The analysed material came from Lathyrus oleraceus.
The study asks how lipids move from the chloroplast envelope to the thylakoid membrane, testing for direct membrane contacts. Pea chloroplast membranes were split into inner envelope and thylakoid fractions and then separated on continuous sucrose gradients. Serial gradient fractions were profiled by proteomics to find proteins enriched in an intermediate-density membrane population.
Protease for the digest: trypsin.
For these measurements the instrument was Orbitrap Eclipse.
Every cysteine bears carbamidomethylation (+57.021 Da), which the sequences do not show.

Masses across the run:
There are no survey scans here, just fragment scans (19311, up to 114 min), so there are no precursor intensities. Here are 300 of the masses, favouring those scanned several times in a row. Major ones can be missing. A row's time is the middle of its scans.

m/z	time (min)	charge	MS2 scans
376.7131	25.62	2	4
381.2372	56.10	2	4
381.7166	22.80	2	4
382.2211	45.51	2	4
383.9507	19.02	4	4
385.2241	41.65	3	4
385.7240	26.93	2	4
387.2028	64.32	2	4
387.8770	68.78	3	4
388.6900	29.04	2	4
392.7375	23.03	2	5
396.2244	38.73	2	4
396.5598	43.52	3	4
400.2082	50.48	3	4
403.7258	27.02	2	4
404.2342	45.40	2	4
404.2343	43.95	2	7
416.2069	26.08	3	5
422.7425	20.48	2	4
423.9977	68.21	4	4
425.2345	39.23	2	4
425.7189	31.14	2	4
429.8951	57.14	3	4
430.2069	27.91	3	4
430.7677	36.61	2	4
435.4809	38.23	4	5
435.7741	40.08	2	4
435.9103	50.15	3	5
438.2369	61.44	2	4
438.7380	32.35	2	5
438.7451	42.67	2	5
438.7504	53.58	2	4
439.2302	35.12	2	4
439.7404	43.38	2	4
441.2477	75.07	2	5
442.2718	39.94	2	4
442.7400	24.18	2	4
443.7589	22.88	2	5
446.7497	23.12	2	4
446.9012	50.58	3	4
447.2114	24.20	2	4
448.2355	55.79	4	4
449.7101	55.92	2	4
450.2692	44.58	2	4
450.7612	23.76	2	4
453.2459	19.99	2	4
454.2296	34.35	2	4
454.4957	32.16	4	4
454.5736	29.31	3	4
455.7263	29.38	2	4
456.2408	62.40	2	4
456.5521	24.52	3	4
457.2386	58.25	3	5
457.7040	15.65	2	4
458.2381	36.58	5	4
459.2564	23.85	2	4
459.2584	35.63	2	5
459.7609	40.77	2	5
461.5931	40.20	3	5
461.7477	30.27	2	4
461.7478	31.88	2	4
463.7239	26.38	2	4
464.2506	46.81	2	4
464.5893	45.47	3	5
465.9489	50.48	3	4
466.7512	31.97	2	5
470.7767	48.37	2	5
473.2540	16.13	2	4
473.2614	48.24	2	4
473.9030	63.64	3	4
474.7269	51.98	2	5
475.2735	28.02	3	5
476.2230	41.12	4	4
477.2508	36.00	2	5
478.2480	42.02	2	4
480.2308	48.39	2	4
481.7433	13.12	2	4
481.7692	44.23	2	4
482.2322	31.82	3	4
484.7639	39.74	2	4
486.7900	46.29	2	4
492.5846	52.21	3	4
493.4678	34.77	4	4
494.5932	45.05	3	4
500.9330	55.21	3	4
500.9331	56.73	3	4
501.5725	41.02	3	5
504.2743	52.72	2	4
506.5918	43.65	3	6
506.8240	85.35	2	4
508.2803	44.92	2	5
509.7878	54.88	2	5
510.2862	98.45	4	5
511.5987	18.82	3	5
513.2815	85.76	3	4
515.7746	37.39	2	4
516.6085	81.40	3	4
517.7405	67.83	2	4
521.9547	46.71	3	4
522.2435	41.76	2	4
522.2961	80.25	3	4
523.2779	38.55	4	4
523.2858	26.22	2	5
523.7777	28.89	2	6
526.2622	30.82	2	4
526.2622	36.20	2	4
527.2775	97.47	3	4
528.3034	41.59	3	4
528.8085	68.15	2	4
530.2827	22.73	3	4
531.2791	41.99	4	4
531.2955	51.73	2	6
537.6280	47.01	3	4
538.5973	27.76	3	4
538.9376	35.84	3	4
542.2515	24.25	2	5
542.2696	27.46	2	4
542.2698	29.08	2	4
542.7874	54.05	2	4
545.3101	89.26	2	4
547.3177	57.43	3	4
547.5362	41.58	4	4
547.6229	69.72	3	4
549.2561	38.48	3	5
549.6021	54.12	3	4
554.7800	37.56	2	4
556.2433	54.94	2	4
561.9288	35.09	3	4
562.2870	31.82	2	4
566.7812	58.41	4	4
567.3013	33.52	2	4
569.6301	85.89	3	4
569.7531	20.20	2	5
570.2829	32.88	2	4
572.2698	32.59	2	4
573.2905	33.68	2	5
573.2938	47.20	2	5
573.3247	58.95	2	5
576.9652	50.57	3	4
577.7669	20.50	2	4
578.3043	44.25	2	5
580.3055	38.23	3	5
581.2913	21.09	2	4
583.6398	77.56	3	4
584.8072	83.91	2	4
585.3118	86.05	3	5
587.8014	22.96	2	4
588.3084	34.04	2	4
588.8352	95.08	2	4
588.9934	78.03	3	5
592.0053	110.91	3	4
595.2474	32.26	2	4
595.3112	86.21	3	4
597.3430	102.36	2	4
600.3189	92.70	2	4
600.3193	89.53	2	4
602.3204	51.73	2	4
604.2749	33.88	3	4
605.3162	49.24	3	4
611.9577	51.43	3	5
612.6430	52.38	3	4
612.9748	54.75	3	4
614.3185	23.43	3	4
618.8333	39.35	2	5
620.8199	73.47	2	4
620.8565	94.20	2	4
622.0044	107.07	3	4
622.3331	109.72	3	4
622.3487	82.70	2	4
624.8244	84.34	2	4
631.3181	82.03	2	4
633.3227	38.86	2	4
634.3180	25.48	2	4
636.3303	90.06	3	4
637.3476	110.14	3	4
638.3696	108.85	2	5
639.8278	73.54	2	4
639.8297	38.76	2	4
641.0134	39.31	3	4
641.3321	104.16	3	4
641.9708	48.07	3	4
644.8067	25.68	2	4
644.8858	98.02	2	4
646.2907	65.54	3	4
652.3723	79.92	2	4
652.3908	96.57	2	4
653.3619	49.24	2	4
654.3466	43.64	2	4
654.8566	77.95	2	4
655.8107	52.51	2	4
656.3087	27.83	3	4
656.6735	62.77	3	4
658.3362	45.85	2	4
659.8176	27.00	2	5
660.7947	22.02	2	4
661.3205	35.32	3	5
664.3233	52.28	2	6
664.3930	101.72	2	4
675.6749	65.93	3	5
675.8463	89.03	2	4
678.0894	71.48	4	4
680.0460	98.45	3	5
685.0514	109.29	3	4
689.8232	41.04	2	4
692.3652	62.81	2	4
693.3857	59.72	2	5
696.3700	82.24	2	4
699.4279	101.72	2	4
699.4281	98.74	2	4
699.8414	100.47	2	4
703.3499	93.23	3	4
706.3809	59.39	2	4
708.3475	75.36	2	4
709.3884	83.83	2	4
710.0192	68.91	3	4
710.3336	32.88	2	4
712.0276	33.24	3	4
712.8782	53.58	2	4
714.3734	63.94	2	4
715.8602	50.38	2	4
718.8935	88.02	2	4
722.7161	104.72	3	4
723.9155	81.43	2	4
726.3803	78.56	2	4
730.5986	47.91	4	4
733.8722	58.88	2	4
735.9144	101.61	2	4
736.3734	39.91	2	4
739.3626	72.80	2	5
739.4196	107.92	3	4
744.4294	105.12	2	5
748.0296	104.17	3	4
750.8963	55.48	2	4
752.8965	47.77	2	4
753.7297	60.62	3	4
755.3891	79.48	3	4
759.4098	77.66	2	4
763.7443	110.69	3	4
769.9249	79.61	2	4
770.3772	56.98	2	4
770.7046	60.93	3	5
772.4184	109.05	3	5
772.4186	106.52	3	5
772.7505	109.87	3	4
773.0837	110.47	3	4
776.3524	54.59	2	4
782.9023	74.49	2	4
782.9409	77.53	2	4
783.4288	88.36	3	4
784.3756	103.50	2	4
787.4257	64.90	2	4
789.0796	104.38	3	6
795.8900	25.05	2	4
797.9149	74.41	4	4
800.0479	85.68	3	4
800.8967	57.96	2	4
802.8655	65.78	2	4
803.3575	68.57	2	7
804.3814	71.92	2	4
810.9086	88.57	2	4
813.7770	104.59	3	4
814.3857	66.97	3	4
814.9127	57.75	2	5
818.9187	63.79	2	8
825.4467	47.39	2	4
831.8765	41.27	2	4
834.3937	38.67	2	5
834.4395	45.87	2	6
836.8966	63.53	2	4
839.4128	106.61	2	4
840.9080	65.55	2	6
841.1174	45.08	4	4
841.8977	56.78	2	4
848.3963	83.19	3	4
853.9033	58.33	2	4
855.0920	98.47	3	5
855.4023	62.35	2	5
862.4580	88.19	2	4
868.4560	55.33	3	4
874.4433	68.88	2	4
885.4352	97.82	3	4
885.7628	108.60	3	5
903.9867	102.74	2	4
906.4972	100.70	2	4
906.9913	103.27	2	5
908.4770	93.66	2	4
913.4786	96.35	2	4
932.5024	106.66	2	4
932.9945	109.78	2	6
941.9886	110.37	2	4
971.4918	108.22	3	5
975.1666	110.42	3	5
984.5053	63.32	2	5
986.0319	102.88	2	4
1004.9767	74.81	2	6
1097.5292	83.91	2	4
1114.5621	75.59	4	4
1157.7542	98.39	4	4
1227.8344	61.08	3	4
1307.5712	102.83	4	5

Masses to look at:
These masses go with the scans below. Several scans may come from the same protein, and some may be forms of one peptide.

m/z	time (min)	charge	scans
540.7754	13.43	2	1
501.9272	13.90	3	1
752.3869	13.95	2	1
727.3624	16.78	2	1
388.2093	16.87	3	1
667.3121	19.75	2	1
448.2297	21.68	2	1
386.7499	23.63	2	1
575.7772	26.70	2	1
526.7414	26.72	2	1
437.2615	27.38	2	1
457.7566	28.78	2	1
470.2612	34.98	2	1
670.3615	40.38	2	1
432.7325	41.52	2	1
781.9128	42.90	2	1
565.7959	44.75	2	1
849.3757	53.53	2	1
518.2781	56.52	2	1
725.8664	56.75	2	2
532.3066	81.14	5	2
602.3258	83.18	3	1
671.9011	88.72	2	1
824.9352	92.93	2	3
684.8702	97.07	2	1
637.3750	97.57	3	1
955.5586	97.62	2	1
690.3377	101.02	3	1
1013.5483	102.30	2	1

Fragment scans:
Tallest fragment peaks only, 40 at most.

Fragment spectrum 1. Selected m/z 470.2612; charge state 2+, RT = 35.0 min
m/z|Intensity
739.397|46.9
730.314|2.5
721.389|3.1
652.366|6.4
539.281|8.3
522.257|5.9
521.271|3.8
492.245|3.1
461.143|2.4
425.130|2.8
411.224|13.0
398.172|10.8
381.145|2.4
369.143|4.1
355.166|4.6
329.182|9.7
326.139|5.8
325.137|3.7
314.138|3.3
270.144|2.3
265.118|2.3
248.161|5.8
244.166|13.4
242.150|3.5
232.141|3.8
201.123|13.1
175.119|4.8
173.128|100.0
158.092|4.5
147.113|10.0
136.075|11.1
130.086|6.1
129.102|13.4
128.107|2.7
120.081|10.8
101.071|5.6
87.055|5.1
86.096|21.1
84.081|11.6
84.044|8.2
Top hit: SLSLQYTK
Estimated probability: 99%
Source protein: Protein TAB2 chloroplastic (KIW84_055830, A0A9D4X182)
Ions assigned: 173.13 = a2, 739.40 = y6, 86.10 = imm(L/I), 129.10 = y1-H2O, 201.12 = b2, 411.22 = y3, 84.08 = imm(K-NH3), 136.08 = imm(Y), 147.11 = y1, 329.18 = int. SLQ, 539.28 = y4, 84.04 = imm(Q-NH3), 652.37 = y5, 130.09 = y1-NH3, 522.26 = y4-NH3, 248.16 = y2, 101.07 = imm(Q), 521.27 = y4-H2O, 242.15 = int. LQ, 492.25 = int. SLQY, 721.39 = y6-H2O, 265.12 = int. YT, 270.14 = y4 2+

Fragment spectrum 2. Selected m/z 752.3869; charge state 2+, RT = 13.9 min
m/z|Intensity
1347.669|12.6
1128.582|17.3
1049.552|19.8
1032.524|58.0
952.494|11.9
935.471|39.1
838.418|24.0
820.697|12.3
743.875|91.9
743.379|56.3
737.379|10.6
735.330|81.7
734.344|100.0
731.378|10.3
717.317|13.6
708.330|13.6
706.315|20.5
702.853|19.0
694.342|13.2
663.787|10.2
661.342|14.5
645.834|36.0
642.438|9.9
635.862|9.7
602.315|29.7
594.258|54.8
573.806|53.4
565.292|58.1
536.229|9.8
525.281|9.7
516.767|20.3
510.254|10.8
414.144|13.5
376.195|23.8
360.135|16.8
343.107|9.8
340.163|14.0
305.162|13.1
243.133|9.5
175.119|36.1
Top hit: VNSGPPPPPRENSR
Estimated probability: 99%
Source protein: RNA-binding protein cp29b (KIW84_061957, A0A9D4W3X4)
Ions assigned: 743.88 = precursor-NH3 2+, 565.29 = y10-NH3 2+, 1032.52 = y9-NH3, 743.38 = precursor-H2O 2+, 573.81 = y10 2+, 935.47 = y8-NH3, 175.12 = y1, 645.83 = y12 2+, 602.32 = y11 2+, 838.42 = y7-NH3, 376.20 = y3, 516.77 = y9-NH3 2+, 1049.55 = y9, 702.85 = y13 2+, 1128.58 = b11, 661.34 = y5, 340.16 = b4-H2O, 694.34 = y13-NH3 2+, 952.49 = y8, 525.28 = y9 2+

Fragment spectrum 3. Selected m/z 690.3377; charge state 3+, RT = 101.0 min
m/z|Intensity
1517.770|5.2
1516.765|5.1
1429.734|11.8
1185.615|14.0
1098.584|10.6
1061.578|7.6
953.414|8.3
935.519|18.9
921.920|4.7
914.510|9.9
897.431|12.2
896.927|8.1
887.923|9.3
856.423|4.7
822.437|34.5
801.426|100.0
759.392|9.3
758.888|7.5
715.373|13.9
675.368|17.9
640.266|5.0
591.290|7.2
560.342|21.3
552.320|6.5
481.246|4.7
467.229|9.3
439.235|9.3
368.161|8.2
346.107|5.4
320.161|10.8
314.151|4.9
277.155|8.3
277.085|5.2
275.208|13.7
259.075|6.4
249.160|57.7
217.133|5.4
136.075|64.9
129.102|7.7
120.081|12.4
Top hit: YIEM[+15.9949]SPFSYLFDGLDKK
Estimated probability: 99%
Source protein: dihydropyrimidinase (KIW84_020585, A0A9D4Y6S0)
Ions assigned: 136.08 = imm(Y), 249.16 = a2, 822.44 = y7, 560.34 = y5, 935.52 = y8, 675.37 = y6, 1185.62 = y10, 715.37 = y12 2+, 275.21 = y2, 120.08 = imm(F), 897.43 = y15 2+ isotope, 1429.73 = y12, 1098.58 = y9, 887.92 = y15-H2O 2+, 759.39 = y13 2+ isotope, 953.41 = b8-H2O, 277.16 = b2, 896.93 = y15 2+, 129.10 = y1-H2O, 758.89 = y13 2+, 259.08 = int. EM[+15.9949]-H2O, 1517.77 = y13 isotope, 277.09 = int. EM[+15.9949], 1516.77 = y13, 640.27 = b5

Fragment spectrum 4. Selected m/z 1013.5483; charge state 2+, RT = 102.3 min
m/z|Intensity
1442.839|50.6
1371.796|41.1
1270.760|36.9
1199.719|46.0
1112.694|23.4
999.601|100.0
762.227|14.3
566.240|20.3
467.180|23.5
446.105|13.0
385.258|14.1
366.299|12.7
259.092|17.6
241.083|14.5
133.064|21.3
Top hit: EPEEVATASLPGFTVLPLR
Estimated probability: 90%
Source protein: Peptidyl-prolyl cis-trans isomerase (KIW84_020582, A0A9D4Y626)
Ions assigned: 999.60 = y9, 1442.84 = y14, 1199.72 = y11, 1371.80 = y13, 1270.76 = y12, 467.18 = b4-H2O, 1112.69 = y10, 259.09 = int. EE, 241.08 = int. EE-H2O, 385.26 = y3

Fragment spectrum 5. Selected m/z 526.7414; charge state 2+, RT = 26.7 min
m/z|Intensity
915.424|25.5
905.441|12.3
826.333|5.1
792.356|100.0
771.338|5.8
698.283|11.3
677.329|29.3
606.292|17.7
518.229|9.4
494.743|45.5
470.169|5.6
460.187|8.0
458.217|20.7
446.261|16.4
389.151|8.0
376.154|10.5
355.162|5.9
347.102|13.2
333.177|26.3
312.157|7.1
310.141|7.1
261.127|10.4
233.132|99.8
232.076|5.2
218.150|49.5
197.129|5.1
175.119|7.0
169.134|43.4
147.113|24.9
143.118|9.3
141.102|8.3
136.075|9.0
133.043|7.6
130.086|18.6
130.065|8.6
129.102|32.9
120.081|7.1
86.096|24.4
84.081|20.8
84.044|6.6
Top hit: M[+15.9949]IDACIDAK
Estimated probability: 99%
Source protein: Vitamin K epoxide reductase domain-containing protein (KIW84_024406, A0A9D4YFM1)
Ions assigned: 792.36 = y7, 233.13 = a2, 218.15 = y2, 494.74 = precursor-CH4SO 2+, 129.10 = y1-H2O, 677.33 = y6, 333.18 = y3, 147.11 = y1, 86.10 = imm(L/I), 84.08 = imm(K-NH3), 130.09 = y1-NH3, 606.29 = y5, 446.26 = y4, 347.10 = int. DAC, 905.44 = y8, 376.15 = b3, 261.13 = b2, 518.23 = precursor-NH3 2+, 389.15 = int. CID, 460.19 = int. IDAC, 133.04 = imm(C(cam)), 312.16 = b3-CH4SO, 771.34 = b7-CH4SO, 232.08 = int. AC, 197.13 = b2-CH4SO

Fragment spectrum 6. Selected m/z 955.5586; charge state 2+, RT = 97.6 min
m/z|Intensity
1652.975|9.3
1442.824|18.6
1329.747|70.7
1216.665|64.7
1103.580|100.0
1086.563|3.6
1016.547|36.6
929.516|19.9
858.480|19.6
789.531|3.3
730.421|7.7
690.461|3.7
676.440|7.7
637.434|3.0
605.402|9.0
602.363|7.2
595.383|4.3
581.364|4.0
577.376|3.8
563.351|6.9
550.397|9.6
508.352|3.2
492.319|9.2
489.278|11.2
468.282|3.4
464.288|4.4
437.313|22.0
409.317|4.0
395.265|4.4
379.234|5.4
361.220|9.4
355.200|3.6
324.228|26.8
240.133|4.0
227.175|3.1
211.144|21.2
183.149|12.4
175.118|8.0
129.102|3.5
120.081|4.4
Top hit: ASVPLILISSAQQIQSVR
Estimated probability: 99%
Source protein: 16S rRNA processing protein RimM (KIW84_071706, A0A9D4ZU32)
Ions assigned: 1103.58 = y10, 1329.75 = y12, 1216.67 = y11, 1016.55 = y9, 324.23 = int. PLI, 437.31 = int. PLIL, 211.14 = int. PL, 929.52 = y8, 858.48 = y7, 1442.82 = y13, 183.15 = int. PL-CO, 489.28 = y4, 550.40 = int. PLILI, 361.22 = y3, 1652.98 = y15, 175.12 = y1, 730.42 = y6, 676.44 = b7-H2O, 602.36 = y5, 563.35 = b6-H2O, 240.13 = b3-H2O, 581.36 = b6, 355.20 = b4, 1086.56 = y10-NH3, 468.28 = b5, 227.18 = int. LI

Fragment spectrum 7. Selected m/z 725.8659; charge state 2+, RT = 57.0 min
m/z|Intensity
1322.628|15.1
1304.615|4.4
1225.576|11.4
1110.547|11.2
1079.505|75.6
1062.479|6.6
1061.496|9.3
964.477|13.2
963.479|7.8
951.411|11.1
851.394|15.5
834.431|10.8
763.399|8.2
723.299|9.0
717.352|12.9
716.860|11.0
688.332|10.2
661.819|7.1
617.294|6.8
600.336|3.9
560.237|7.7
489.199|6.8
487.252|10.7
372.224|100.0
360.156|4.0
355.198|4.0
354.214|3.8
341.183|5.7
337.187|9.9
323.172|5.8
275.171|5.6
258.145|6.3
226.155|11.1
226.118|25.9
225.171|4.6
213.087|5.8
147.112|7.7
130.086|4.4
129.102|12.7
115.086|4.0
Top hit: KPDFEAYIDPQK
Estimated probability: 99%
Source protein: Phosphoribulokinase (KIW84_024088, A0A9D4YIG8)
Ions assigned: 372.22 = y3, 1079.51 = b9, 226.12 = int. PQ, 851.39 = b7, 1322.63 = y11, 964.48 = b8, 717.35 = precursor-NH3 2+, 129.10 = y1-H2O, 1225.58 = y10, 1110.55 = y9, 226.16 = b2, 716.86 = precursor-H2O 2+, 834.43 = y7, 487.25 = y4, 688.33 = b6, 1061.50 = b9-H2O, 723.30 = int. PDFEAY, 763.40 = y6, 963.48 = y8, 147.11 = y1, 560.24 = int. PDFEA, 661.82 = y11 2+, 489.20 = int. PDFE, 617.29 = b5, 1062.48 = b9-NH3, 258.15 = y2-NH3, 213.09 = int. PD, 323.17 = b3-H2O, 341.18 = b3, 275.17 = y2, 130.09 = y1-NH3, 1304.62 = b11, 360.16 = int. PDF, 355.20 = y3-NH3, 600.34 = y5, 354.21 = y3-H2O

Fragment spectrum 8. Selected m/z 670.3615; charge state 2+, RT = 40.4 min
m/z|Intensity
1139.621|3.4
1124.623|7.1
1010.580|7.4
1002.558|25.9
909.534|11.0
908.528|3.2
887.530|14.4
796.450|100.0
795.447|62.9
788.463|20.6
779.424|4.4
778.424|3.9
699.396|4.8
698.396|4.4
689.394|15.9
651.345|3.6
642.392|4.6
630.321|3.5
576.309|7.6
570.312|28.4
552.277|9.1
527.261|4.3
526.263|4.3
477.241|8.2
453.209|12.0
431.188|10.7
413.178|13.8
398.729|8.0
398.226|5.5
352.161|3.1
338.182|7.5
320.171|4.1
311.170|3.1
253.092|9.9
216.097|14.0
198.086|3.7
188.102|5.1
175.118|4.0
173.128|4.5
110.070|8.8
Top hit: none found

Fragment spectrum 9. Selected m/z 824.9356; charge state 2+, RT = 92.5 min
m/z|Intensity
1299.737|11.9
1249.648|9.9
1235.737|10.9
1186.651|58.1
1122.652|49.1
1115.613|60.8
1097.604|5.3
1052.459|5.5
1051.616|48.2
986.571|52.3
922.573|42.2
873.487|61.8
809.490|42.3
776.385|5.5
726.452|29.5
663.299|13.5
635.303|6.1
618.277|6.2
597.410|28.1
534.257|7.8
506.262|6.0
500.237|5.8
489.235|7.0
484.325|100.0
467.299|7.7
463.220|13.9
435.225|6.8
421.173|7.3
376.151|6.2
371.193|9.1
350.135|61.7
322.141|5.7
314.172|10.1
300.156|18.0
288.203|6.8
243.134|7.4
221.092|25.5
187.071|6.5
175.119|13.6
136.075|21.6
Top hit: YGELAEIM[+15.9949]EIPVLR
Estimated probability: 99%
Source protein: 50S ribosomal protein L31 (KIW84_060175, A0A9D4W1K7)
Ions assigned: 484.33 = y4, 873.49 = y7, 350.14 = b3, 1115.61 = y9, 1186.65 = y10, 986.57 = y8, 1122.65 = y10-CH4SO, 1051.62 = y9-CH4SO, 809.49 = y7-CH4SO, 922.57 = y8-CH4SO, 726.45 = y6, 597.41 = y5, 221.09 = b2, 136.08 = imm(Y), 300.16 = int. GEL, 463.22 = b4, 175.12 = y1, 663.30 = b6, 1299.74 = y11, 1235.74 = y11-CH4SO, 314.17 = int. ELA, 371.19 = int. GELA, 534.26 = b5, 467.30 = y4-NH3, 243.13 = int. EL, 435.23 = a4, 288.20 = y2, 187.07 = int. GE, 635.30 = a6, 506.26 = a5, 322.14 = a3, 776.39 = b7, 1052.46 = b9, 1097.60 = y9-H2O

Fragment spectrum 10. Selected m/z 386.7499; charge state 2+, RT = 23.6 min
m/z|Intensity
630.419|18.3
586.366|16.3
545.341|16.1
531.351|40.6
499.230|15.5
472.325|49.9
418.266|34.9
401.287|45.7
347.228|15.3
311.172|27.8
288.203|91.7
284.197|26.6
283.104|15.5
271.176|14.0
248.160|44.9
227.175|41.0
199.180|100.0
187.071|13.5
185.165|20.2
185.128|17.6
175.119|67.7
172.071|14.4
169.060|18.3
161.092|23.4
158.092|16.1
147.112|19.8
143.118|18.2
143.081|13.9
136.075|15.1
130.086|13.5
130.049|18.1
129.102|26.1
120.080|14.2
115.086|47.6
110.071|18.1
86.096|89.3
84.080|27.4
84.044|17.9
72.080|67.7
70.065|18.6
Top hit: AAVLAVTK
Estimated probability: 99%
Source protein: Dipeptidyl aminopeptidase BIII (KIW84_065435, A0A9D4WCZ0)
Ions assigned: 86.10 = imm(L/I), 72.08 = imm(V), 115.09 = a2, 248.16 = y2, 531.35 = y5, 418.27 = y4, 84.08 = imm(K-NH3), 284.20 = int. AVL, 129.10 = y1-H2O, 147.11 = y1, 630.42 = y6, 347.23 = y3, 143.08 = b2, 130.09 = y1-NH3

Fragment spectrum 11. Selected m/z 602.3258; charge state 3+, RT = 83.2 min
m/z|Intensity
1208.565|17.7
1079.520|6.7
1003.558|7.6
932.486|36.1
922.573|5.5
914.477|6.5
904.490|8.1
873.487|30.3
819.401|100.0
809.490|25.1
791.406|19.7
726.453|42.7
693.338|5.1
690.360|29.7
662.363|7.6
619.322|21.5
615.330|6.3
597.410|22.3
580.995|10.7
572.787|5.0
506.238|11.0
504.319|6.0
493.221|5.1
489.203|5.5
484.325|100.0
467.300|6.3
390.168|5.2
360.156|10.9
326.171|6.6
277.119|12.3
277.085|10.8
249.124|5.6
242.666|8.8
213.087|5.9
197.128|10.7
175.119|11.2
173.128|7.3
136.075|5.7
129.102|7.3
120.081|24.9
Compared with scan 9, this peptide measures about 156.10 Da heavier. Shared peaks include that scan's y1, y4, y5, y6 and y7. Shifted by that mass: scan 9's b3 to 506.24 (b4 here), b4 to 619.32 (b5 here), b5 to 690.36 (b6 here), b6 to 819.40 (b7 here), b7 to 932.49 (b8 here).
Top hit: RYGELAEIM[+15.9949]EIPVLR
Estimated probability: 99%
Source protein: 50S ribosomal protein L31 (KIW84_060175, A0A9D4W1K7)
Ions assigned: 484.33 = y4, 819.40 = b7, 726.45 = y6, 932.49 = b8, 873.49 = y7, 690.36 = b6, 809.49 = y7-CH4SO, 597.41 = y5, 619.32 = b5, 791.41 = a7, 1208.57 = b10, 175.12 = y1, 506.24 = b4, 277.09 = int. M[+15.9949]E, 581.00 = precursor-CH4SO 3+, 197.13 = int. PV, 242.67 = y4 2+, 904.49 = a8, 662.36 = a6, 1079.52 = b9, 914.48 = b8-H2O, 467.30 = y4-NH3, 136.08 = imm(Y), 922.57 = y8-CH4SO, 390.17 = int. EIM[+15.9949]

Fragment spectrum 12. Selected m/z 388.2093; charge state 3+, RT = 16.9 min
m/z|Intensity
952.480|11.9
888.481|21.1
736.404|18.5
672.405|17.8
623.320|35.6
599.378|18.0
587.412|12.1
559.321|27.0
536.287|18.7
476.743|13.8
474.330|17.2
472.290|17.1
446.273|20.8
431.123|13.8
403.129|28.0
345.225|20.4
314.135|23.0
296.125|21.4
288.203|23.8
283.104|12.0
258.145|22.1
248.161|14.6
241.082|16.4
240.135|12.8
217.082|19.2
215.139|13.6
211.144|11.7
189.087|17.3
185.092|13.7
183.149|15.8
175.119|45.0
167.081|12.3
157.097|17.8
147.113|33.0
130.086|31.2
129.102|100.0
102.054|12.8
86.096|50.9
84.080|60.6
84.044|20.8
Top hit: LPSELSGGM[+15.9949]KK
Estimated probability: 99%
Source protein: Protein TRIGALACTOSYLDIACYLGLYCEROL 3 (KIW84_033443, A0A9D4XVZ3)
Ions assigned: 129.10 = y1-H2O, 84.08 = imm(K-NH3), 86.10 = imm(L/I), 623.32 = y6, 147.11 = y1, 130.09 = y1-NH3, 559.32 = y6-CH4SO, 314.14 = int. PSE, 258.15 = int. LSG, 296.13 = int. PSE-H2O, 888.48 = y9-CH4SO, 84.04 = imm(E-H2O), 536.29 = y5, 736.40 = y7, 672.41 = y7-CH4SO, 472.29 = y5-CH4SO, 183.15 = a2, 476.74 = y9 2+, 240.14 = y4 2+, 102.05 = imm(E), 952.48 = y9, 211.14 = b2

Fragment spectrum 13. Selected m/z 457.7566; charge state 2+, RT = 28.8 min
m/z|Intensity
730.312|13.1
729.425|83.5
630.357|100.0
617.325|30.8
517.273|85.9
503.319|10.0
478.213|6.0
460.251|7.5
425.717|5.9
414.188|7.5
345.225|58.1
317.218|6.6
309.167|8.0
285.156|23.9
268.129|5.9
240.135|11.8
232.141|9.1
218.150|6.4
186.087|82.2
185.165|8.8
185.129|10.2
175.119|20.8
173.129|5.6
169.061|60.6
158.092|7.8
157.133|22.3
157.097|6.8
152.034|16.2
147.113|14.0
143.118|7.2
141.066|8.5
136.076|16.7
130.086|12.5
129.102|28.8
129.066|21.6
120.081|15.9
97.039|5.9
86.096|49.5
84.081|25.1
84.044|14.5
Top hit: GQVLGDGIR
Estimated probability: 99%
Source protein: Dipeptidyl aminopeptidase BIII (KIW84_065435, A0A9D4WCZ0)
Ions assigned: 630.36 = y6, 517.27 = y5, 729.43 = y7, 186.09 = b2, 169.06 = b2-NH3, 345.23 = y3, 86.10 = imm(L/I), 285.16 = b3, 175.12 = y1, 84.04 = imm(Q-NH3), 158.09 = a2, 460.25 = y4, 268.13 = b3-NH3

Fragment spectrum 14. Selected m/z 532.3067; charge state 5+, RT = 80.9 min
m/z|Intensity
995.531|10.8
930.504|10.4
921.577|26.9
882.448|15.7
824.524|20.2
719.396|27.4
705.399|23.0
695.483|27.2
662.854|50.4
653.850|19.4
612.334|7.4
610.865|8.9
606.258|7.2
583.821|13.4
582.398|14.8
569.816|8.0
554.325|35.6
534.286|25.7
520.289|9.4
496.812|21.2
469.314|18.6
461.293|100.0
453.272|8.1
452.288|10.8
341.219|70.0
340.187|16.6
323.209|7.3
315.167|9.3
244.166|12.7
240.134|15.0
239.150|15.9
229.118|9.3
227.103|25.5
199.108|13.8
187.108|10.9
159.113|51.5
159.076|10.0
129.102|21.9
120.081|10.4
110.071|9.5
Top hit: SVQKPIYNHVTGLLDAPELIKPPK
Estimated probability: 99%
Source protein: Phosphoribulokinase (KIW84_024088, A0A9D4YIG8)
Ions assigned: 461.29 = y8 2+, 341.22 = y3, 159.11 = a2, 662.85 = b12 2+, 554.33 = y10 2+, 719.40 = b13 2+, 695.48 = y6, 921.58 = y8, 534.29 = b9 2+, 227.10 = int. PE, 129.10 = y1-H2O, 496.81 = y9 2+, 824.52 = y7, 653.85 = b12-H2O 2+, 469.31 = y4, 340.19 = int. PEL, 582.40 = y5, 199.11 = int. PE-CO, 583.82 = b10 2+, 244.17 = y2, 187.11 = b2, 452.29 = y4-NH3, 930.50 = b8, 159.08 = int. TG, 110.07 = imm(H), 229.12 = int. LD, 315.17 = b3, 610.87 = y11 2+, 453.27 = int. PELI, 323.21 = y3-H2O

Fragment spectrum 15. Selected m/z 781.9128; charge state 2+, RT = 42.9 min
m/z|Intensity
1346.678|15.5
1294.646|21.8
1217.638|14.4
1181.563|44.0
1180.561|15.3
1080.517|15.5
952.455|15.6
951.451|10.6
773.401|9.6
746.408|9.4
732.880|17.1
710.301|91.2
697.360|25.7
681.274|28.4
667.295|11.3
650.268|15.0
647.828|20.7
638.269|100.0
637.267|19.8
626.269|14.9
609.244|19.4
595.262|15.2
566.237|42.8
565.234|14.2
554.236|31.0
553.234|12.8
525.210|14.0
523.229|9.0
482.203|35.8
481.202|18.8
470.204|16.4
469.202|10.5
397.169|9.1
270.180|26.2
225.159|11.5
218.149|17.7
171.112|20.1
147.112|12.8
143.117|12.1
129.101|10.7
Top hit: VAVLTQGERFDEAK
Estimated probability: 90%
Source protein: Large ribosomal subunit protein uL1c (RPL1, P49208)
Ions assigned: 270.18 = b3, 171.11 = b2, 218.15 = y2, 1180.56 = y10, 147.11 = y1, 143.12 = a2, 129.10 = y1-H2O, 951.45 = y8, 773.40 = precursor-NH3 2+

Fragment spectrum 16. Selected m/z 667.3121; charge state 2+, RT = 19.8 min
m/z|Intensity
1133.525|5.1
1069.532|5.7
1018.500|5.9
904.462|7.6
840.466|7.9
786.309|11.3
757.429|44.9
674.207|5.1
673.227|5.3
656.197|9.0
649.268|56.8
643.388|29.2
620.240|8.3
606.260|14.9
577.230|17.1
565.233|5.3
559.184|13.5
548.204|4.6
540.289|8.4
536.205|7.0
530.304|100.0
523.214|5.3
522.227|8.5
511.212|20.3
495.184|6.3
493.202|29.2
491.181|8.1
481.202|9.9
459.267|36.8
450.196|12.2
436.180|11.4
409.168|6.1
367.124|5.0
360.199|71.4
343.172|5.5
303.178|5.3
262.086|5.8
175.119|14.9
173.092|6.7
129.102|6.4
Top hit: EADNM[+15.9949]NIAVGQR
Estimated probability: 99%
Source protein: Ribulose bisphosphate carboxylase/oxygenase activase, chloroplastic (KIW84_058421, A0A9D5AP29)
Ions assigned: 530.30 = y5, 360.20 = y3, 757.43 = y7, 459.27 = y4, 643.39 = y6, 175.12 = y1, 559.18 = b5-H2O, 786.31 = b7-H2O, 840.47 = y8-CH4SO, 904.46 = y8, 173.09 = a2, 1018.50 = y9, 262.09 = int. NM[+15.9949], 1069.53 = y10-CH4SO, 343.17 = y3-NH3, 303.18 = y2, 673.23 = b6-H2O, 674.21 = b6-NH3, 1133.53 = y10

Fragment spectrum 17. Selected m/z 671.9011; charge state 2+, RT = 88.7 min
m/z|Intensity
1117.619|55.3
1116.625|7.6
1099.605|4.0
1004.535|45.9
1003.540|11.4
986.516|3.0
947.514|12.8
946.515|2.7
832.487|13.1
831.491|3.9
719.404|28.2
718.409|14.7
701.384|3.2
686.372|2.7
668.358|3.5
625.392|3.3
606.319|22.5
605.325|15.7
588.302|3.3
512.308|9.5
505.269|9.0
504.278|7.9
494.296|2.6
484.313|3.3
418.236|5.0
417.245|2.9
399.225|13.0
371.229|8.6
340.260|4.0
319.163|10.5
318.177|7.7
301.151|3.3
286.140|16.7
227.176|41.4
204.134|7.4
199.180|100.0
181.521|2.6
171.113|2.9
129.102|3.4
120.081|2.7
Top hit: LILGDIITSVNGK
Estimated probability: 99%
Source protein: Protease Do-like 1 (KIW84_011471, A0A9D5GUQ2)
Ions assigned: 199.18 = a2, 227.18 = b2, 286.14 = int. LGD, 605.33 = y6, 718.41 = y7, 399.23 = int. ILGD, 1003.54 = y10, 512.31 = b5, 504.28 = y5, 318.18 = y3, 1116.63 = y11, 204.13 = y2, 340.26 = b3, 1099.61 = y11-NH3, 831.49 = y8, 129.10 = y1-H2O, 301.15 = y3-NH3, 588.30 = y6-NH3, 484.31 = a5, 625.39 = b6, 701.38 = y7-NH3, 986.52 = y10-NH3, 417.25 = y4, 171.11 = int. LG, 946.52 = y9, 494.30 = b5-H2O

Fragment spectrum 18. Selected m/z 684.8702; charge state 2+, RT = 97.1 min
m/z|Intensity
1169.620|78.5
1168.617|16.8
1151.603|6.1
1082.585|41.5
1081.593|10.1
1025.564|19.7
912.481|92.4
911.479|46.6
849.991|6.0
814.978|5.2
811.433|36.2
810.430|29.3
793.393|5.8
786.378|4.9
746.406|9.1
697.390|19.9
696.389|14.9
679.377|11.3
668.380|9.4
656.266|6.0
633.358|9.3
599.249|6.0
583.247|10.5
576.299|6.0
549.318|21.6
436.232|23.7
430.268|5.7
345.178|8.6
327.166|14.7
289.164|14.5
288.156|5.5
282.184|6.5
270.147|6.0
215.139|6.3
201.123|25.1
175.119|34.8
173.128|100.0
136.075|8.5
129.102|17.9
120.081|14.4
Top hit: SLSGLTNFLFNR
Estimated probability: 99%
Source protein: Methionine aminopeptidase (KIW84_024874, A0A9D4YL95)
Ions assigned: 173.13 = a2, 911.48 = y7, 175.12 = y1, 810.43 = y6, 201.12 = b2, 436.23 = y3, 549.32 = y4, 1168.62 = y10, 696.39 = y5, 327.17 = b4-H2O, 289.16 = y2, 120.08 = imm(F), 1081.59 = y9, 345.18 = b4, 215.14 = int. LT, 1151.60 = y10-NH3, 270.15 = b3-H2O, 576.30 = y10-NH3 2+, 793.39 = y6-NH3, 288.16 = b3

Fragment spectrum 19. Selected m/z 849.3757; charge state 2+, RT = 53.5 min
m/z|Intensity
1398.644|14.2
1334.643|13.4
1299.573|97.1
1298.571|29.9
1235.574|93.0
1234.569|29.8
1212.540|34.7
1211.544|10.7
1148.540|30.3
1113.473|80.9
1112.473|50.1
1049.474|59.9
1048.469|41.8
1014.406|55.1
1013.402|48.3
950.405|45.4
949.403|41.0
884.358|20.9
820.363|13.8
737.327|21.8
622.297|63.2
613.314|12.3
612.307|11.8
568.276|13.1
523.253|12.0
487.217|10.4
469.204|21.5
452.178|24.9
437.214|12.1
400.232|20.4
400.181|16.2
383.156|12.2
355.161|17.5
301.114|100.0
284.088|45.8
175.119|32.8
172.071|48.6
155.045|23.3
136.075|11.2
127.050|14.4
Top hit: GNEVSVVEM[+15.9949]DGQFDR
Estimated probability: 99%
Source protein: Phosphoribulokinase (KIW84_024088, A0A9D4YIG8)
Ions assigned: 301.11 = b3, 622.30 = y5, 1014.41 = y8 isotope, 1112.47 = y9, 172.07 = b2, 1013.40 = y8, 284.09 = b3-NH3, 950.41 = y8-CH4SO isotope, 1048.47 = y9-CH4SO, 949.40 = y8-CH4SO, 175.12 = y1, 1298.57 = y11, 1234.57 = y11-CH4SO, 155.05 = b2-NH3, 737.33 = y6, 469.20 = b5-H2O, 884.36 = y7, 400.18 = b4, 820.36 = y7-CH4SO, 568.28 = b6-H2O, 383.16 = b4-NH3, 437.21 = y3, 1211.54 = y10, 487.22 = b5

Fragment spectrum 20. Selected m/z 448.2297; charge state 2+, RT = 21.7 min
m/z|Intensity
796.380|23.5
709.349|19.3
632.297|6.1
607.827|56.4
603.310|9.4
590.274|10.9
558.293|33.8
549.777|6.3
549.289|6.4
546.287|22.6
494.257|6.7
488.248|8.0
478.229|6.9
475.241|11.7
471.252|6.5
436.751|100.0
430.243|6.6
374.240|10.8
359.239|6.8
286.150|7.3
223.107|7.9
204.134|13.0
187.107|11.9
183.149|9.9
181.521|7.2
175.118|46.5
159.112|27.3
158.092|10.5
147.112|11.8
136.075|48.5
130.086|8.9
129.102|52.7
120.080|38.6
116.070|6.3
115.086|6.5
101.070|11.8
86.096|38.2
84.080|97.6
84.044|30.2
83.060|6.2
Top hit: VSYGDGIGK
Estimated probability: 99%
Source protein: Branched-chain-amino-acid aminotransferase (KIW84_025056, A0A9D4YKT3)
Ions assigned: 84.08 = imm(K-NH3), 129.10 = y1-H2O, 136.08 = imm(Y), 86.10 = imm(L/I), 159.11 = a2, 796.38 = y8, 546.29 = y6, 709.35 = y7, 204.13 = y2, 187.11 = b2, 147.11 = y1, 374.24 = y4, 130.09 = y1-NH3, 471.25 = y5-H2O

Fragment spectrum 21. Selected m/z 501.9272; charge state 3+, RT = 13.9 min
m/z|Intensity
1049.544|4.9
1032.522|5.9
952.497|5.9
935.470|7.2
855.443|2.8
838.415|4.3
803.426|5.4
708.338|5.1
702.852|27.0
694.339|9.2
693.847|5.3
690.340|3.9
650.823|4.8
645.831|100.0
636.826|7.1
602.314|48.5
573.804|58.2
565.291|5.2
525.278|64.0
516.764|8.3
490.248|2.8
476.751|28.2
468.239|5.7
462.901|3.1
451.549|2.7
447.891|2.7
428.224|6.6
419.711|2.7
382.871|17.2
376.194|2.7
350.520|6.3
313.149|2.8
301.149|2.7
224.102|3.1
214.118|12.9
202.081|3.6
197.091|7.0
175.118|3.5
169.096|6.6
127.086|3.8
The same neutral mass as scan 2, in a different charge state and at about the same time. The peaks in common include scan 2's y3, y8, y9, y9 2+, y10 2+, y11 2+, y12 2+ and y13 2+.
Top hit: VNSGPPPPPRENSR
Estimated probability: 99%
Source protein: RNA-binding protein cp29b (KIW84_061957, A0A9D4W3X4)
Ions assigned: 645.83 = y12 2+, 525.28 = y9 2+, 573.80 = y10 2+, 602.31 = y11 2+, 476.75 = y8 2+, 702.85 = y13 2+, 214.12 = b2, 694.34 = y13-NH3 2+, 516.76 = y9-NH3 2+, 935.47 = y8-NH3, 636.83 = y12-H2O 2+, 197.09 = b2-NH3, 428.22 = y7 2+, 952.50 = y8, 1032.52 = y9-NH3, 468.24 = y8-NH3 2+, 693.85 = y13-H2O 2+, 565.29 = y10-NH3 2+, 1049.54 = y9, 838.42 = y7-NH3, 202.08 = int. NS, 175.12 = y1, 855.44 = y7, 376.19 = y3, 419.71 = y7-NH3 2+, 301.15 = b3

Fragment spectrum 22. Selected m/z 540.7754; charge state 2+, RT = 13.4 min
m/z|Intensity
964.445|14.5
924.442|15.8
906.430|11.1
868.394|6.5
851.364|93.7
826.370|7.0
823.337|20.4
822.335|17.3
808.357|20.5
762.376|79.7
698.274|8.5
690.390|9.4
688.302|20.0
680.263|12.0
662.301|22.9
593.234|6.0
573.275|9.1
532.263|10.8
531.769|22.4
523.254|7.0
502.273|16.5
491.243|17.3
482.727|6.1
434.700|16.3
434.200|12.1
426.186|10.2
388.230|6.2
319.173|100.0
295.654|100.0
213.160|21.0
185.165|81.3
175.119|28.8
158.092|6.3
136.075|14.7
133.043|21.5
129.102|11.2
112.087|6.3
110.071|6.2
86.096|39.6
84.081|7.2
Top hit: VIYDRDSGR
Estimated probability: 99%
Source protein: RNA-binding protein cp29b (KIW84_061957, A0A9D4W3X4)
Ions assigned: 295.65 = y5 2+, 319.17 = y3, 851.36 = y7-NH3, 185.17 = a2, 762.38 = b6, 86.10 = imm(L/I), 175.12 = y1, 531.77 = precursor-H2O 2+, 213.16 = b2, 688.30 = y6-NH3, 434.70 = y7 2+, 136.08 = imm(Y), 964.45 = y8-NH3, 434.20 = y4, 906.43 = b8, 532.26 = precursor-NH3 2+, 426.19 = y7-NH3 2+, 573.28 = y5-NH3, 868.39 = y7, 112.09 = imm(R-NH3), 158.09 = y1-NH3, 482.73 = y8-NH3 2+
Looks chimeric with: ESAHGESVCCNNVR, charge 3, m/z 540.23; its peaks: 388.23 = y3, 502.27 = y4, 662.30 = y5, 698.27 = b7, 822.34 = y6

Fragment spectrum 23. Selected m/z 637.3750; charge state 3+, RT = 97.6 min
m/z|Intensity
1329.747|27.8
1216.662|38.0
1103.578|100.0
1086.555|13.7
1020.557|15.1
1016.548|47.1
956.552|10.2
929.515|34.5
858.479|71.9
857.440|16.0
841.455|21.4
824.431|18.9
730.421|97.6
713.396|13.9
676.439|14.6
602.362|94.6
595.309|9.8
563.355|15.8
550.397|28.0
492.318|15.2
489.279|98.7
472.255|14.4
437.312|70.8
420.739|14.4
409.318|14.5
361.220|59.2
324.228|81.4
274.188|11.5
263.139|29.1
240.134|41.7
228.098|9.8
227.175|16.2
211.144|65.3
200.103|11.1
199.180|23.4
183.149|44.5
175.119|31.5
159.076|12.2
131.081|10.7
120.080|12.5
The same neutral mass as scan 6, in a different charge state and at about the same time. The peaks in common include that scan's y5, y6, y7, y8, y9, y10, y11 and y12.
Top hit: ASVPLILISSAQQIQSVR
Estimated probability: 99%
Source protein: 16S rRNA processing protein RimM (KIW84_071706, A0A9D4ZU32)
Ions assigned: 1103.58 = y10, 489.28 = y4, 730.42 = y6, 602.36 = y5, 324.23 = int. PLI, 858.48 = y7, 437.31 = int. PLIL, 211.14 = int. PL, 361.22 = y3, 1016.55 = y9, 183.15 = int. PL-CO, 240.13 = b3-H2O, 1216.66 = y11, 929.52 = y8, 175.12 = y1, 550.40 = int. PLILI, 1329.75 = y12, 199.18 = int. LI-CO, 841.46 = y7-NH3, 227.18 = int. LI, 563.36 = b6-H2O, 676.44 = b7-H2O, 420.74 = y7-H2O 2+, 472.26 = y4-NH3, 713.40 = y6-NH3, 1086.56 = y10-NH3, 159.08 = b2, 274.19 = y2, 200.10 = int. AQ, 131.08 = a2

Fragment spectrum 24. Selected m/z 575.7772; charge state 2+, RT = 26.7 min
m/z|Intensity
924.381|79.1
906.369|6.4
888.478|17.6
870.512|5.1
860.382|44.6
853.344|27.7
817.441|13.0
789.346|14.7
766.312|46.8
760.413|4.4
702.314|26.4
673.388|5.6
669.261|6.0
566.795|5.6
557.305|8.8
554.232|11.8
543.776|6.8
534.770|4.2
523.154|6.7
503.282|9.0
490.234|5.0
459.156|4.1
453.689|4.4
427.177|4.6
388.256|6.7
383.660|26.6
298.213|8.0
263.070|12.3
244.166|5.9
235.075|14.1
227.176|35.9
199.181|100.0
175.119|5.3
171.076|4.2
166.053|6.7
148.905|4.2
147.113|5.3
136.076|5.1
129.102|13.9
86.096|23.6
Top hit: LIASPDM[+15.9949]M[+31.9898]PK
Estimated probability: 90%
Source protein: Large ribosomal subunit protein uL1c (RPL1, P49208)
Ions assigned: 199.18 = a2, 924.38 = y8, 766.31 = y6, 860.38 = y8-CH4SO, 227.18 = b2, 853.34 = y7, 383.66 = y6 2+, 702.31 = y6-CH4SO, 86.10 = imm(L/I), 789.35 = y7-CH4SO, 235.08 = int. DM[+15.9949]-CO, 129.10 = y1-H2O, 263.07 = int. DM[+15.9949], 554.23 = y4, 298.21 = b3, 543.78 = precursor-CH4SO 2+, 523.15 = int. PDM[+15.9949]M[+31.9898], 906.37 = y8-H2O, 669.26 = y5, 244.17 = y2, 147.11 = y1, 490.23 = y4-CH4SO, 427.18 = y7 2+, 453.69 = y8-H2O 2+

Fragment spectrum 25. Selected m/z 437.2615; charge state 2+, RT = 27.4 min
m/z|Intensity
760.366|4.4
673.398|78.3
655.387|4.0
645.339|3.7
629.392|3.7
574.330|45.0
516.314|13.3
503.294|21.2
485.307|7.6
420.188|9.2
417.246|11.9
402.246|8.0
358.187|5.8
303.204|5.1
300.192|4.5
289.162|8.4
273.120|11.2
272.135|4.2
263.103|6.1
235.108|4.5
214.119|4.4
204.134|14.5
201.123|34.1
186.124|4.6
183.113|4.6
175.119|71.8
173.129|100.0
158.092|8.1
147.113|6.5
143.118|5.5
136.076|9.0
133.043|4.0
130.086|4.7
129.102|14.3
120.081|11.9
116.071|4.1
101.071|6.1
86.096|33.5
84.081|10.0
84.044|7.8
Top hit: TVVATLGGR
Estimated probability: 99%
Source protein: Inactive shikimate kinase like 2 (KIW84_024015, A0A9D5BBV2)
Ions assigned: 173.13 = a2, 673.40 = y7, 175.12 = y1, 574.33 = y6, 201.12 = b2, 86.10 = imm(L/I), 503.29 = y5, 289.16 = y3, 158.09 = y1-NH3, 402.25 = y4, 183.11 = b2-H2O, 300.19 = b3, 272.14 = y3-NH3, 655.39 = y7-H2O

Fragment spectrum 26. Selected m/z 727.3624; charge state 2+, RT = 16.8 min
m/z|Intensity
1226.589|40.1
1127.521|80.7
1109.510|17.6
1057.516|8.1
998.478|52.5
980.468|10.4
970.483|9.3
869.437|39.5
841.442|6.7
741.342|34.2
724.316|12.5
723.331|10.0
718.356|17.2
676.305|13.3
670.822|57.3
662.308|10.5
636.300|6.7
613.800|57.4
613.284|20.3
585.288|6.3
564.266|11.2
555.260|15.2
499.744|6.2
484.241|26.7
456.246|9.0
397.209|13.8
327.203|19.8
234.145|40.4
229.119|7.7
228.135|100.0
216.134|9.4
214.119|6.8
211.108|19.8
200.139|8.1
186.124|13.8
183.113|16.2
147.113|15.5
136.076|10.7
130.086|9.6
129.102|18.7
Top hit: LNVEEKQESYSK
Estimated probability: 99%
Source protein: Plastid inner envelope membrane protein (FAX1, A0A0B4R6Z8)
Ions assigned: 228.14 = b2, 1127.52 = y9, 613.80 = y10 2+, 670.82 = y11 2+, 998.48 = y8, 234.15 = y2, 1226.59 = y10, 869.44 = y7, 741.34 = y6, 484.24 = y4, 613.28 = y5, 211.11 = b2-NH3, 327.20 = b3, 129.10 = y1-H2O, 1109.51 = y9-H2O, 718.36 = precursor-H2O 2+, 147.11 = y1, 555.26 = y9-H2O 2+, 186.12 = int. NV-CO, 397.21 = y3, 724.32 = y6-NH3, 564.27 = y9 2+, 136.08 = imm(Y), 662.31 = y11-NH3 2+, 980.47 = y8-H2O, 723.33 = y6-H2O, 130.09 = y1-NH3, 216.13 = y2-H2O, 970.48 = b8, 456.25 = b4, 200.14 = a2, 1057.52 = b9, 229.12 = int. VE, 214.12 = int. NV, 841.44 = b7, 585.29 = b5, 499.74 = y8 2+

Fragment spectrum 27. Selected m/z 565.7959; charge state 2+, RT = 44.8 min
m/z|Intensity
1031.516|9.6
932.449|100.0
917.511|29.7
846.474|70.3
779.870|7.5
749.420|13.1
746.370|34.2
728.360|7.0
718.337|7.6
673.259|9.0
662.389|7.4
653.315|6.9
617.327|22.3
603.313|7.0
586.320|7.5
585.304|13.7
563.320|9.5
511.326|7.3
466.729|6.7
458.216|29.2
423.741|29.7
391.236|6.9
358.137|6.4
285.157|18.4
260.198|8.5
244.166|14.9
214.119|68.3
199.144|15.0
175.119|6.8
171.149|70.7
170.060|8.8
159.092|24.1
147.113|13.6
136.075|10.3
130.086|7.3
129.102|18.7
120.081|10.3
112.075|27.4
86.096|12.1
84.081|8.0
Top hit: VVWENNELK
Estimated probability: 99%
Source protein: dihydropyrimidinase (KIW84_020585, A0A9D4Y6S0)
Ions assigned: 932.45 = y7, 171.15 = a2, 746.37 = y6, 458.22 = y7-NH3 2+, 159.09 = imm(W), 617.33 = y5, 129.10 = y1-H2O, 199.14 = b2, 147.11 = y1, 86.10 = imm(L/I), 1031.52 = y8, 260.20 = y2, 84.08 = imm(K-NH3), 130.09 = y1-NH3, 728.36 = y6-H2O, 466.73 = y7 2+, 358.14 = int. ENN

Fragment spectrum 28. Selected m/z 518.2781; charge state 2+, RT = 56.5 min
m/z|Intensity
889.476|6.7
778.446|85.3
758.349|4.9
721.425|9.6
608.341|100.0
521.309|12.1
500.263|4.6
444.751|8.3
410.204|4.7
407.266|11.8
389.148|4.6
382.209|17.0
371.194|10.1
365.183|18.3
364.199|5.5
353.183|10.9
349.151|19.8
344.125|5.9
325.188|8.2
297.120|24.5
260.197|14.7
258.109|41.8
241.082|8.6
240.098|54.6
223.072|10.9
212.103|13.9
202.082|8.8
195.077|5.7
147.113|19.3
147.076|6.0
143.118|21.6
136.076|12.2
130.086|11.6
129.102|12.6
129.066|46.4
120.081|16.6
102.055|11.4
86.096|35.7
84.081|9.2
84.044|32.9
Top hit: EQGISNFLK
Estimated probability: 99%
Source protein: NADH dehydrogenase [ubiquinone] 1 alpha subcomplex subunit 6 (KIW84_044824, A0A9D4XIP4)
Ions assigned: 608.34 = y5, 778.45 = y7, 240.10 = b2-H2O, 258.11 = b2, 86.10 = imm(L/I), 84.04 = imm(E-H2O), 297.12 = b3-H2O, 349.15 = int. SNF, 147.11 = y1, 120.08 = imm(F), 260.20 = y2, 129.10 = y1-H2O, 521.31 = y4, 407.27 = y3, 130.09 = y1-NH3, 102.06 = a1, 721.43 = y6, 84.08 = imm(K-NH3), 202.08 = int. SN, 241.08 = b2-NH3, 444.75 = y8-H2O 2+, 889.48 = y8-NH3, 758.35 = b7-H2O, 410.20 = b4-H2O

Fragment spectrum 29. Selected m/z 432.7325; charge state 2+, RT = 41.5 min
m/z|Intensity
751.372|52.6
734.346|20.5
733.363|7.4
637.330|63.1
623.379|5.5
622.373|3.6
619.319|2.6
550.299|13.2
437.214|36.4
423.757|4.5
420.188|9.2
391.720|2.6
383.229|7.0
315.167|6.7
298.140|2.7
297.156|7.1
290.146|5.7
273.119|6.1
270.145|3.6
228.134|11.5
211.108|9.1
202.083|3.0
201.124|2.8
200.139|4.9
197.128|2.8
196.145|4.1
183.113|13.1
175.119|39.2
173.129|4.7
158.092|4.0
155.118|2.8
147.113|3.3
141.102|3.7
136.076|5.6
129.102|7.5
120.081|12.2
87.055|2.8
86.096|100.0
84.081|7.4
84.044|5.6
Top hit: INSLFDR
Estimated probability: 99%
Source protein: Inactive shikimate kinase like 2 (KIW84_024015, A0A9D5BBV2)
Ions assigned: 86.10 = imm(L/I), 637.33 = y5, 751.37 = y6, 175.12 = y1, 437.21 = y3, 734.35 = y6-NH3, 550.30 = y4, 183.11 = int. SL-H2O, 120.08 = imm(F), 228.13 = b2, 420.19 = y3-NH3, 211.11 = b2-NH3, 733.36 = y6-H2O, 297.16 = b3-H2O, 315.17 = b3, 273.12 = y2-NH3, 290.15 = y2, 200.14 = a2, 173.13 = int. SL-CO, 158.09 = y1-NH3, 202.08 = int. NS, 87.06 = imm(N), 201.12 = int. SL, 298.14 = b3-NH3, 619.32 = y5-H2O

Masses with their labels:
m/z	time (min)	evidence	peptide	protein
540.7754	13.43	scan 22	VIYDRDSGR	RNA-binding protein cp29b (A0A9D4W3X4)
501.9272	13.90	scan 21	VNSGPPPPPRENSR	RNA-binding protein cp29b (A0A9D4W3X4)
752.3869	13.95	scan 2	VNSGPPPPPRENSR	RNA-binding protein cp29b (A0A9D4W3X4)
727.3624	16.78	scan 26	LNVEEKQESYSK	FAX1
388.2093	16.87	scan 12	LPSELSGGM[+15.9949]KK	Protein TRIGALACTOSYLDIACYLGLYCEROL 3 (A0A9D4XVZ3)
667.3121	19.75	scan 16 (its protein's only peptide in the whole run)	EADNM[+15.9949]NIAVGQR	Ribulose bisphosphate carboxylase/oxygenase activase, chloroplastic (A0A9D5AP29) (rests on one peptide)
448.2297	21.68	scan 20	VSYGDGIGK	Branched-chain-amino-acid aminotransferase (A0A9D4YKT3)
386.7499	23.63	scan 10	AAVLAVTK	Dipeptidyl aminopeptidase BIII (A0A9D4WCZ0)
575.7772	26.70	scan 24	LIASPDM[+15.9949]M[+31.9898]PK	RPL1
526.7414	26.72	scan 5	M[+15.9949]IDACIDAK	Vitamin K epoxide reductase domain-containing protein (A0A9D4YFM1)
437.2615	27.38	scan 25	TVVATLGGR	Inactive shikimate kinase like 2 (A0A9D5BBV2)
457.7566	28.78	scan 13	GQVLGDGIR	Dipeptidyl aminopeptidase BIII (A0A9D4WCZ0)
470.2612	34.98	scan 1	SLSLQYTK	Protein TAB2 chloroplastic (A0A9D4X182)
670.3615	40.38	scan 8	not assigned	-
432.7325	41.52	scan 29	INSLFDR	Inactive shikimate kinase like 2 (A0A9D5BBV2)
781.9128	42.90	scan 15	VAVLTQGERFDEAK	RPL1
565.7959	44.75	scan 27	VVWENNELK	dihydropyrimidinase (A0A9D4Y6S0)
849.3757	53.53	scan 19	GNEVSVVEM[+15.9949]DGQFDR	Phosphoribulokinase (A0A9D4YIG8)
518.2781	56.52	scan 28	EQGISNFLK	NADH dehydrogenase [ubiquinone] 1 alpha subcomplex subunit 6 (A0A9D4XIP4)
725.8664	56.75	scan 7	KPDFEAYIDPQK	Phosphoribulokinase (A0A9D4YIG8)
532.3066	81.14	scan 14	SVQKPIYNHVTGLLDAPELIKPPK	Phosphoribulokinase (A0A9D4YIG8)
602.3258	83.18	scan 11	RYGELAEIM[+15.9949]EIPVLR	50S ribosomal protein L31 (A0A9D4W1K7)
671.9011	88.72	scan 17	LILGDIITSVNGK	Protease Do-like 1 (A0A9D5GUQ2)
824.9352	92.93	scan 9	YGELAEIM[+15.9949]EIPVLR	50S ribosomal protein L31 (A0A9D4W1K7)
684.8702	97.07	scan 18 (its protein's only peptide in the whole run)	SLSGLTNFLFNR	Methionine aminopeptidase (A0A9D4YL95) (rests on one peptide)
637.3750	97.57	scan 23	ASVPLILISSAQQIQSVR	16S rRNA processing protein RimM (A0A9D4ZU32)
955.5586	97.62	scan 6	ASVPLILISSAQQIQSVR	16S rRNA processing protein RimM (A0A9D4ZU32)
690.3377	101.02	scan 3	YIEM[+15.9949]SPFSYLFDGLDKK	dihydropyrimidinase (A0A9D4Y6S0)
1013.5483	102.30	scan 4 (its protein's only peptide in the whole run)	EPEEVATASLPGFTVLPLR	Peptidyl-prolyl cis-trans isomerase (A0A9D4Y626) (rests on one peptide)

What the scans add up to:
- Scans 2, 21 and 22: 2 peptides of RNA-binding protein cp29b (KIW84_061957, A0A9D4W3X4). These scans cover residues 156-169 and 232-240 of its 339 residues.
- Scans 3 and 27: 2 peptides of dihydropyrimidinase (KIW84_020585, A0A9D4Y6S0). These scans cover residues 491-499 and 507-523 of its 542 residues.
- Scans 7, 14 and 19: 3 peptides of Phosphoribulokinase (KIW84_024088, A0A9D4YIG8). These scans cover residues 156-179, 238-249 and 325-339 of its 410 residues.
- Scans 9 and 11: 2 peptides of 50S ribosomal protein L31 (KIW84_060175, A0A9D4W1K7). These scans cover residues 102-116 of its 134 residues.
- Scans 10 and 13: 2 peptides of Dipeptidyl aminopeptidase BIII (KIW84_065435, A0A9D4WCZ0). These scans cover residues 53-60 and 233-241 of its 305 residues.
- Scans 15 and 24: 2 peptides of Large ribosomal subunit protein uL1c (RPL1, P49208). These scans cover residues 127-140 and 166-175 of its 208 residues.
- Scans 25 and 29: 2 peptides of Inactive shikimate kinase like 2 (KIW84_024015, A0A9D5BBV2). These scans cover residues 121-127 and 247-255 of its 377 residues.